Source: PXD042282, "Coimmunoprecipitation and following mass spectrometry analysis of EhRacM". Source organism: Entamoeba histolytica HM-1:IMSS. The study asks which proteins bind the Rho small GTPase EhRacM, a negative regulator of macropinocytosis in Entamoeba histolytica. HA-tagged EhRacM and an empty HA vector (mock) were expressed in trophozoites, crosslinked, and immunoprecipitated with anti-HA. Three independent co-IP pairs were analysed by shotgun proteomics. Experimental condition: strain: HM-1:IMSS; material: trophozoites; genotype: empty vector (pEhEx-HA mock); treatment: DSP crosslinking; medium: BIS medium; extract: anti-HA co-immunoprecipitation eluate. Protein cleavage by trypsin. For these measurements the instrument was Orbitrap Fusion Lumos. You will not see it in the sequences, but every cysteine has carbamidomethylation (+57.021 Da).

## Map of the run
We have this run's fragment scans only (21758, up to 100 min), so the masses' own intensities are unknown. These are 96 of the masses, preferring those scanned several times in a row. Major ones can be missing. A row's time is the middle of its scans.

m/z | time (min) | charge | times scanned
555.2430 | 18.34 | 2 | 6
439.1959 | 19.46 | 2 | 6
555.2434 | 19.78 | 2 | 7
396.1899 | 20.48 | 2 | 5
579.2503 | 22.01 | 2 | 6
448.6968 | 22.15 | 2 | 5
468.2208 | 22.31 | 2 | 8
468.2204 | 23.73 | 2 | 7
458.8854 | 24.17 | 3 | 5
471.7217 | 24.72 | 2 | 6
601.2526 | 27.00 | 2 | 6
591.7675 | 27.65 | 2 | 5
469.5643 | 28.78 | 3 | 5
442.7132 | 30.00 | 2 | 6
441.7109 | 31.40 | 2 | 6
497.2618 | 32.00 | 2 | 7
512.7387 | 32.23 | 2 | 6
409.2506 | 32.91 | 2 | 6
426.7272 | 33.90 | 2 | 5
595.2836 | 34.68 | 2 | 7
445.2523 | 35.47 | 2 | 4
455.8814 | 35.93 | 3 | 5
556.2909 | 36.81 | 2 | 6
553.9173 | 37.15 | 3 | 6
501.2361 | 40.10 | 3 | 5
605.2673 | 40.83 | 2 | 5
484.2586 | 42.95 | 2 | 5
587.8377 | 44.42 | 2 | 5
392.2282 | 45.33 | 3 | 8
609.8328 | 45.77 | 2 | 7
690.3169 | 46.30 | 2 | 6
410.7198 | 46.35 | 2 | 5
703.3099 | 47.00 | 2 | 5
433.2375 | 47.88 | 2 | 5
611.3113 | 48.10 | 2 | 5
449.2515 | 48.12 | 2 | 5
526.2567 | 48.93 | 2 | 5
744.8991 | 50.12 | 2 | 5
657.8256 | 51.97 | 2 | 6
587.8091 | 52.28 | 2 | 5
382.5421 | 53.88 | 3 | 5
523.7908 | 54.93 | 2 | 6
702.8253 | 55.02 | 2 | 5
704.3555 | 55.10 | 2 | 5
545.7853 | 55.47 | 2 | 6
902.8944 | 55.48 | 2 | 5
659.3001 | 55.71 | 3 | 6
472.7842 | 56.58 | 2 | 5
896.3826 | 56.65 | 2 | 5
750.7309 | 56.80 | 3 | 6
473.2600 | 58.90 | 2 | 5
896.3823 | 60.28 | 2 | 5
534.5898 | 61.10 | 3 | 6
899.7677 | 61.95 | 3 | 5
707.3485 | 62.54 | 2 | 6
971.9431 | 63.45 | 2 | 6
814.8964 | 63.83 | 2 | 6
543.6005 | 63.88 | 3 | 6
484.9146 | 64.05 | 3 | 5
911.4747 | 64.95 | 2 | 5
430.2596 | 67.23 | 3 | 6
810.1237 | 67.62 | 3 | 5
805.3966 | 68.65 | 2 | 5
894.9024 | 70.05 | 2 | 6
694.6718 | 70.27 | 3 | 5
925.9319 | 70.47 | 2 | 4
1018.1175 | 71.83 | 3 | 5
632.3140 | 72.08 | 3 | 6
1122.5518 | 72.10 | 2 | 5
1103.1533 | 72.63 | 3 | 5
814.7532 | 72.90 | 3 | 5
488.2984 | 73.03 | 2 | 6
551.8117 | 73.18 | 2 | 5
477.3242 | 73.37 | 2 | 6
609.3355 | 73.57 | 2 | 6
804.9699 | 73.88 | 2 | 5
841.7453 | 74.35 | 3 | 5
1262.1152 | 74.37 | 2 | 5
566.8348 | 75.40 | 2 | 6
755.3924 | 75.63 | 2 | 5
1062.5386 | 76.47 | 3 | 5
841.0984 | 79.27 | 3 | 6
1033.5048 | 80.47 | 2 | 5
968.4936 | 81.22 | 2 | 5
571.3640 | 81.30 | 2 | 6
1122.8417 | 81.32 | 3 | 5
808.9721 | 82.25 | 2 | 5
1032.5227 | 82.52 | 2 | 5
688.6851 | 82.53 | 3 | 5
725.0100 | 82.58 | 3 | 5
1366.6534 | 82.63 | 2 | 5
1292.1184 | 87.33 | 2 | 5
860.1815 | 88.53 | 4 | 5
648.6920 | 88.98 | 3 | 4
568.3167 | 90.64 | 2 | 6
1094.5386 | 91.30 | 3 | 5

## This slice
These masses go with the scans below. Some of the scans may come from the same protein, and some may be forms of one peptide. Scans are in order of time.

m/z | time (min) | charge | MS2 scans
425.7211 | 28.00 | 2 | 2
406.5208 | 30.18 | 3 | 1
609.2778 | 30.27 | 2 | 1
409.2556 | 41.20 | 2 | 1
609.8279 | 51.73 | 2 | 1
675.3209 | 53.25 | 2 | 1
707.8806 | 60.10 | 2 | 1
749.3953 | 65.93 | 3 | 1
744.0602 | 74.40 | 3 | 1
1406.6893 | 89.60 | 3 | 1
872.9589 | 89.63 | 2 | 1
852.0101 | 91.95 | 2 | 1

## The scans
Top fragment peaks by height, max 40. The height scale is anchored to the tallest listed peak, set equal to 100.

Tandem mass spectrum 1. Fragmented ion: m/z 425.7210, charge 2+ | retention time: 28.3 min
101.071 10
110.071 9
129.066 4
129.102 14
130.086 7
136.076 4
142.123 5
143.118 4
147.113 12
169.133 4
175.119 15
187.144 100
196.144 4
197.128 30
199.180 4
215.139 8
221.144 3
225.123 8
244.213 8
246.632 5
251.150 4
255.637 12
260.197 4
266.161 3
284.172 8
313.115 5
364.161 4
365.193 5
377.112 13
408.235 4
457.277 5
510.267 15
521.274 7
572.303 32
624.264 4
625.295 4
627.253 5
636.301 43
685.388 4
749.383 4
Peak annotations: 147.113 y1+ | 260.197 y2+ | 521.274 y4+ | 636.301 y5+ | 749.383 y6+ | 215.139 b2+ | 129.102 y1-H2O+ | 130.086 y1-NH3+ | 457.277 y4-CH4SO+ | 572.303 y5-CH4SO+ | 685.388 y6-CH4SO+ | 197.128 b2-H2O+ | 187.144 a2+ | 377.112 int DNM[+15.9949]
First choice: TIDNM[+15.9949]LK (confident, 99%)
Source protein: Alpha-1,4 glucan phosphorylase (EHI_096830, C4LWJ2)

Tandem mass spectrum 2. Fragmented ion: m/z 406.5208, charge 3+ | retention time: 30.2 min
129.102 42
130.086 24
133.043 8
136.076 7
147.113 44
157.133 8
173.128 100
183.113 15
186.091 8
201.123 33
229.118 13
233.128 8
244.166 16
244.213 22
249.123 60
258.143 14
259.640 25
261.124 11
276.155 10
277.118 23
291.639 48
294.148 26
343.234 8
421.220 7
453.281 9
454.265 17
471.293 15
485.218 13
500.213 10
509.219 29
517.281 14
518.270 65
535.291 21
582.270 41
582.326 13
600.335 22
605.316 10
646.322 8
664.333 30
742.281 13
Peak annotations: 147.113 y1+ | 276.155 y2+ | 605.316 y5+ | 509.219 y8++ | 201.123 b2+ | 129.102 y1-H2O+ | 130.086 y1-NH3+ | 258.143 y2-H2O+ | 500.213 y8-H2O++ | 183.113 b2-H2O+ | 173.128 a2+ | 133.043 C(cam) immonium
First choice: SLCDHSLEEK (confident, 99%)
Source protein: Alpha-1,4 glucan phosphorylase (EHI_096830, C4LWJ2)

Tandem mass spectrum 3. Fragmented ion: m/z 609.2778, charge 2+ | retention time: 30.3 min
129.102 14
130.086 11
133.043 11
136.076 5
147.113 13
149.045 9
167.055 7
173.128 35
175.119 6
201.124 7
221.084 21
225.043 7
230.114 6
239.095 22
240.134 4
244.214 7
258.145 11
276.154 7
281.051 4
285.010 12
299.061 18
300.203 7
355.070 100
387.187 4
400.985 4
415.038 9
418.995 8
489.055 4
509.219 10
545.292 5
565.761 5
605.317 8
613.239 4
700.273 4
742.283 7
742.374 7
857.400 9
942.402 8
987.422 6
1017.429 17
Same neutral mass as scan 2, in a different charge state and at about the same time. Recurring here: scan 2's b2+, y1+, y2+, y5+ and y8++.
Peak annotations: 147.113 y1+ | 276.154 y2+ | 605.317 y5+ | 742.374 y6+ | 857.400 y7+ | 1017.429 y8+ | 509.219 y8++ | 565.761 y9++ | 201.124 b2+ | 613.239 b5+ | 700.273 b6+ | 942.402 b8+ | 129.102 y1-H2O+ | 130.086 y1-NH3+ | 258.145 y2-H2O+ | 387.187 y3-H2O+ | 173.128 a2+ | 133.043 C(cam) immonium
First choice: SLCDHSLEEK (confident, 99%)
Source protein: Alpha-1,4 glucan phosphorylase (EHI_096830, C4LWJ2)

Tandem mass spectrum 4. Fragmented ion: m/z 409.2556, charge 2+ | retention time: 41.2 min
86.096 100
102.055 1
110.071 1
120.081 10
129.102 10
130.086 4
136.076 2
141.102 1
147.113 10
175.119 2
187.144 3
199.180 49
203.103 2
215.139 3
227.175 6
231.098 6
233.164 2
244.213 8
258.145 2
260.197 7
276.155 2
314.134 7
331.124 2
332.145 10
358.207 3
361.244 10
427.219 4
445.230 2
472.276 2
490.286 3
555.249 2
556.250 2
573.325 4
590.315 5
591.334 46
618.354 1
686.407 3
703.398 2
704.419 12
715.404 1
Peak annotations: 147.113 y1+ | 260.197 y2+ | 361.244 y3+ | 490.286 y4+ | 591.334 y5+ | 704.419 y6+ | 227.175 b2+ | 129.102 y1-H2O+ | 130.086 y1-NH3+ | 472.276 y4-H2O+ | 573.325 y5-H2O+ | 686.407 y6-H2O+ | 199.180 a2+ | 187.144 int IT-CO | 203.103 int TE-CO | 215.139 int IT | 231.098 int TE | 314.134 int TET-H2O | 332.145 int TET | 445.230 int ITET | 86.096 L/I immonium | 102.055 E immonium
First choice: LITETLK (probable, 90%) / IITETIK (unlikely, 5%)
Mass alone cannot separate the I and L versions.
Source protein: Alpha-1,4 glucan phosphorylase (EHI_096830, C4LWJ2)

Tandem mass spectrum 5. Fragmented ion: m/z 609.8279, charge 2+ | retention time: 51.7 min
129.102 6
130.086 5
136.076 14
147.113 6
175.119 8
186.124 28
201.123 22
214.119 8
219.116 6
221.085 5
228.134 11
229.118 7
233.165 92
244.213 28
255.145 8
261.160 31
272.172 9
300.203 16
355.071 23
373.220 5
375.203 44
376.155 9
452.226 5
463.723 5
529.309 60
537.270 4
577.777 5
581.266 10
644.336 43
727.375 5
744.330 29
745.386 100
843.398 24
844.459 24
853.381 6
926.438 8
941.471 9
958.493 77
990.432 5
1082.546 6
Peak annotations: 175.119 y1+ | 272.172 y2+ | 373.220 y3+ | 529.309 y5+ | 644.336 y6+ | 745.386 y7+ | 844.459 y8+ | 958.493 y9+ | 261.160 b2+ | 375.203 b3+ | 255.145 y2-NH3+ | 727.375 y7-H2O+ | 941.471 y9-NH3+ | 233.165 a2+ | 186.124 int NV-CO | 201.123 int VT | 214.119 int NV | 228.134 int IN
First choice: FINVTN[+0.9840]GVTPR (confident, 99%)
Source protein: Alpha-1,4 glucan phosphorylase (EHI_096830, C4LWJ2)

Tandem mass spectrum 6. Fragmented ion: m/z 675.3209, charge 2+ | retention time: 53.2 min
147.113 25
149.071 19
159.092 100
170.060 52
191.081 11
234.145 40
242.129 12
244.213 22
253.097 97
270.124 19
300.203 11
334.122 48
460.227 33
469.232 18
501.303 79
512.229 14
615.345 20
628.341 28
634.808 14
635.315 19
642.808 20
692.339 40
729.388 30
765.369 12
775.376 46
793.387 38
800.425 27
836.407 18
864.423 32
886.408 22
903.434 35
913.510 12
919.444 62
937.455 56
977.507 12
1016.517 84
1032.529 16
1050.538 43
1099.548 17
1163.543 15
Peak annotations: 147.113 y1+ | 234.145 y2+ | 501.303 y5+ | 615.345 y6+ | 775.376 y7+ | 903.434 y8+ | 1016.517 y9+ | 334.122 b2+ | 886.408 y8-NH3+ | 1099.548 y10-CH4SO+ | 270.124 b2-CH4SO+ | 159.092 W immonium
First choice: WM[+15.9949]LQCNPGLSK (confident, 99%)
Source protein: Alpha-1,4 glucan phosphorylase (EHI_096830, C4LWJ2)

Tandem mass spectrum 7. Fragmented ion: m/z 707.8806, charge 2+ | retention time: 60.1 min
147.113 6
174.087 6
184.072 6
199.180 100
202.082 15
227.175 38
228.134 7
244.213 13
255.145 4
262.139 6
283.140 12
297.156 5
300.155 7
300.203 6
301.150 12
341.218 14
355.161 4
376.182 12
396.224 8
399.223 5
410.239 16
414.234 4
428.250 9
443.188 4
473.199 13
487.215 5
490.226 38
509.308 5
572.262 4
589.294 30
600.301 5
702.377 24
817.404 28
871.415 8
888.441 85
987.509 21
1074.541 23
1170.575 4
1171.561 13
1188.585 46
Peak annotations: 147.113 y1+ | 262.139 y2+ | 376.182 y3+ | 490.226 y4+ | 589.294 y5+ | 702.377 y6+ | 817.404 y7+ | 888.441 y8+ | 987.509 y9+ | 1074.541 y10+ | 1188.585 y11+ | 227.175 b2+ | 341.218 b3+ | 428.250 b4+ | 473.199 y4-NH3+ | 572.262 y5-NH3+ | 871.415 y8-NH3+ | 1170.575 y11-H2O+ | 1171.561 y11-NH3+ | 410.239 b4-H2O+ | 509.308 b5-H2O+ | 199.180 a2+ | 174.087 int NS-CO | 184.072 int NS-H2O | 202.082 int NS | 228.134 int IN | 283.140 int NSV-H2O | 300.155 int ADI | 301.150 int NSV | 399.223 int VADI | 414.234 int INSV | 443.188 int VNND
First choice: LINSVADIVNNDK (confident, 99%)
Source protein: Alpha-1,4 glucan phosphorylase (EHI_096830, C4LWJ2)

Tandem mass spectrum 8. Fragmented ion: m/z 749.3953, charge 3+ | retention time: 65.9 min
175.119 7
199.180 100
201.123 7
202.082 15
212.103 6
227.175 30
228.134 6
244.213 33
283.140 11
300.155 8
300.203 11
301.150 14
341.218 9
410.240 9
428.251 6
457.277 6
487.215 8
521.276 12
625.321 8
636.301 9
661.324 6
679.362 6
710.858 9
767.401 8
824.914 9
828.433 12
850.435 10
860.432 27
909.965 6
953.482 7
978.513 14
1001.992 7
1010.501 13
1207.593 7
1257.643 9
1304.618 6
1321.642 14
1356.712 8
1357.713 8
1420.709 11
Compared with scan 7, the neutral mass is about 831.42 Da heavier. The peaks in common include scan 7's b2+, b3+ and b4+. Shifted by that mass: that scan's y3+ to 1207.593 (y10+ here), y4+ to 1321.642 (y11+ here), y5+ to 1420.709 (y12+ here).
Peak annotations: 521.276 y4+ | 636.301 y5+ | 850.435 y7+ | 1207.593 y10+ | 1321.642 y11+ | 661.324 y11++ | 1420.709 y12+ | 710.858 y12++ | 767.401 y13++ | 824.914 y14++ | 860.432 y15++ | 909.965 y16++ | 953.482 y17++ | 1010.501 y18++ | 227.175 b2+ | 341.218 b3+ | 428.251 b4+ | 457.277 y4-CH4SO+ | 1257.643 y11-CH4SO+ | 1304.618 y11-NH3+ | 1356.712 y12-CH4SO+ | 828.433 y15-CH4SO++ | 1001.992 y18-NH3++ | 410.240 b4-H2O+ | 199.180 a2+ | 202.082 int NS | 228.134 int IN | 283.140 int NSV-H2O | 300.155 int ADI | 301.150 int NSV | 1357.713 y12-CH4SO+ M+1
First choice: LINSVADIVNNDKTIDNM[+15.9949]LK (confident, 99%)
Source protein: Alpha-1,4 glucan phosphorylase (EHI_096830, C4LWJ2)

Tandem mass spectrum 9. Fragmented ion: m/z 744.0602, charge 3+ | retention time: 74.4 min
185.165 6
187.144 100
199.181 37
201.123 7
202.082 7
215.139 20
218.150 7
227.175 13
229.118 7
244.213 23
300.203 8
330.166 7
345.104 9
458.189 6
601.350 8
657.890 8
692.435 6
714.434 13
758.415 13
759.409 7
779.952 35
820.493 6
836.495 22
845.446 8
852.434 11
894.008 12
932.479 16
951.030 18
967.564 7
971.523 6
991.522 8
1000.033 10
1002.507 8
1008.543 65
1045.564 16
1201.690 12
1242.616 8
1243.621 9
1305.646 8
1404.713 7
Relative to scan 8, the neutral mass is about 16.01 Da lighter. Shared peaks include that scan's b2+. Shifted by that mass, divided by the ion's charge: scan 8's y11+ to 1305.646, y12+ to 1404.713, y13++ to 759.409, y15++ to 852.434, y18++ to 1002.507.
Peak annotations: 1305.646 y11+ | 1404.713 y12+ | 759.409 y13++ | 852.434 y15++ | 1002.507 y18++ | 227.175 b2+ | 199.181 a2+
First choice: LINSVADIVNNDKTIDNMLK (probable, 90%)
Source protein: Alpha-1,4 glucan phosphorylase (EHI_096830, C4LWJ2)
Apparently also in the isolation window: SGVDCFQFTILAK (2+, m/z 743.37): 218.150 y2+ | 692.435 y6+ | 820.493 y7+ | 967.564 y8+ | 1242.616 y10+

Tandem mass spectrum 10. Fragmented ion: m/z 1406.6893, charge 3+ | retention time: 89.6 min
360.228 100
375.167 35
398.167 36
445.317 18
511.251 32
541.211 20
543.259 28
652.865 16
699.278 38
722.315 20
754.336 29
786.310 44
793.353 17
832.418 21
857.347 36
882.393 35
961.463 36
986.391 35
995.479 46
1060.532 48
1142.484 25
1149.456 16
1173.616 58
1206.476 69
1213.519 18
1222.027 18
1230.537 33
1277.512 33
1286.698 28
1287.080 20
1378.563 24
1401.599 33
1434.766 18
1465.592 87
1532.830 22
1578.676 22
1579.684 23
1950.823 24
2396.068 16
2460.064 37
Peak annotations: 541.211 y4+ | 699.278 y6+ | 786.310 y7+ | 857.347 y8+ | 986.391 y9+ | 1149.456 y10+ | 1206.476 y11+ | 1277.512 y12+ | 1378.563 y13+ | 1465.592 y14+ | 1578.676 y15+ | 2460.064 y23+ | 1230.537 y23++ | 1287.080 y24++ | 360.228 b3+ | 1532.830 b14+ | 722.315 y7-CH4SO+ | 793.353 y8-CH4SO+ | 1142.484 y11-CH4SO+ | 1213.519 y12-CH4SO+ | 1401.599 y14-CH4SO+ | 2396.068 y23-CH4SO+ | 1222.027 y23-NH3++ | 375.167 int PNY | 398.167 int PAND | 511.251 int PANDI | 1579.684 y15+ M+1
First choice: IVFIPNYSVSLAEVIIPANDINEQISTAGYEASGTSCM[+15.9949]K (probable, 90%)
Source protein: Alpha-1,4 glucan phosphorylase (EHI_096830, C4LWJ2)

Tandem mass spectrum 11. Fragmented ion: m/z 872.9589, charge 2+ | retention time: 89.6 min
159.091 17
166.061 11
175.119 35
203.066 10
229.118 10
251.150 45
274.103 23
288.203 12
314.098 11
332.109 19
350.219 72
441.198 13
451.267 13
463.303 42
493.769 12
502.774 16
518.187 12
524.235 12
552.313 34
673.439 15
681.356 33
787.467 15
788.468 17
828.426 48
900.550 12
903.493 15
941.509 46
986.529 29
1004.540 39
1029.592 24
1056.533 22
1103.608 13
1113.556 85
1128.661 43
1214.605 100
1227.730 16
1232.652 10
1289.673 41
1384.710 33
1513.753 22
Peak annotations: 175.119 y1+ | 288.203 y2+ | 787.467 y7+ | 900.550 y8+ | 1029.592 y9+ | 1128.661 y10+ | 1227.730 y11+ | 203.066 b2+ | 332.109 b3+ | 518.187 b4+ | 314.098 b3-H2O+ | 159.091 W immonium
First choice: SDEWVVELSLLEGLR (confident, 99%)
Source protein: Alpha-1,4 glucan phosphorylase (EHI_096830, C4LWJ2)

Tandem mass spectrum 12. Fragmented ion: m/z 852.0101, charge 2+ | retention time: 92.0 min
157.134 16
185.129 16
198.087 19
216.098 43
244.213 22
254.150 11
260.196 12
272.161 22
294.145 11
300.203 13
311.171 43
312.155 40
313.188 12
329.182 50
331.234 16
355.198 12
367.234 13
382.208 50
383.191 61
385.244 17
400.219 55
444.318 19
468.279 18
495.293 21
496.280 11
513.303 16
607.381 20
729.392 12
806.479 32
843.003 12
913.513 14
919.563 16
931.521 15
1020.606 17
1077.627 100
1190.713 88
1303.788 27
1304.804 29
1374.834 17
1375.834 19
Peak annotations: 260.196 y2+ | 331.234 y3+ | 444.318 y4+ | 607.381 y5+ | 806.479 y7+ | 919.563 y8+ | 1020.606 y9+ | 1077.627 y10+ | 1190.713 y11+ | 1303.788 y12+ | 1374.834 y13+ | 216.098 b2+ | 329.182 b3+ | 400.219 b4+ | 513.303 b5+ | 198.087 b2-H2O+ | 311.171 b3-H2O+ | 312.155 b3-NH3+ | 382.208 b4-H2O+ | 383.191 b4-NH3+ | 495.293 b5-H2O+ | 496.280 b5-NH3+ | 843.003 parent-H2O++ | 157.134 int LA-CO | 185.129 int LA | 254.150 int SLA-H2O | 272.161 int SLA | 313.188 int IAQ | 385.244 int SLAI | 1375.834 y13+ M+1
First choice: QSLAILGTIAQYLALK (confident, 99%)
Source protein: Alpha-1,4 glucan phosphorylase (EHI_096830, C4LWJ2)

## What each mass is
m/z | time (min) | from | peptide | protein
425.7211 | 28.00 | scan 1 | TIDNM[+15.9949]LK | Alpha-1,4 glucan phosphorylase (C4LWJ2)
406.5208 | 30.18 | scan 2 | SLCDHSLEEK | Alpha-1,4 glucan phosphorylase (C4LWJ2)
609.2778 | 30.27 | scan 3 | SLCDHSLEEK | Alpha-1,4 glucan phosphorylase (C4LWJ2)
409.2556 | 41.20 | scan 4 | LITETLK | Alpha-1,4 glucan phosphorylase (C4LWJ2)
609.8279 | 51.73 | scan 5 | FINVTN[+0.9840]GVTPR | Alpha-1,4 glucan phosphorylase (C4LWJ2)
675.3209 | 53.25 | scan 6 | WM[+15.9949]LQCNPGLSK | Alpha-1,4 glucan phosphorylase (C4LWJ2)
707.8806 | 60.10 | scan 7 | LINSVADIVNNDK | Alpha-1,4 glucan phosphorylase (C4LWJ2)
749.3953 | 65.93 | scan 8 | LINSVADIVNNDKTIDNM[+15.9949]LK | Alpha-1,4 glucan phosphorylase (C4LWJ2)
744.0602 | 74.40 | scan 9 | LINSVADIVNNDKTIDNMLK | Alpha-1,4 glucan phosphorylase (C4LWJ2)
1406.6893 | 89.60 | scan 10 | IVFIPNYSVSLAEVIIPANDINEQISTAGYEASGTSCM[+15.9949]K | Alpha-1,4 glucan phosphorylase (C4LWJ2)
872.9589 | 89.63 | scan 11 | SDEWVVELSLLEGLR | Alpha-1,4 glucan phosphorylase (C4LWJ2)
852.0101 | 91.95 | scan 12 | QSLAILGTIAQYLALK | Alpha-1,4 glucan phosphorylase (C4LWJ2)

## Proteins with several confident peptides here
- Scans 1, 2, 3, 4, 5, 6, 7, 8, 9, 10, 11 and 12: 10 peptides of Alpha-1,4 glucan phosphorylase (EHI_096830, C4LWJ2). These scans cover residues 511-521, 523-565, 610-625 and 659-717 of its 884 residues.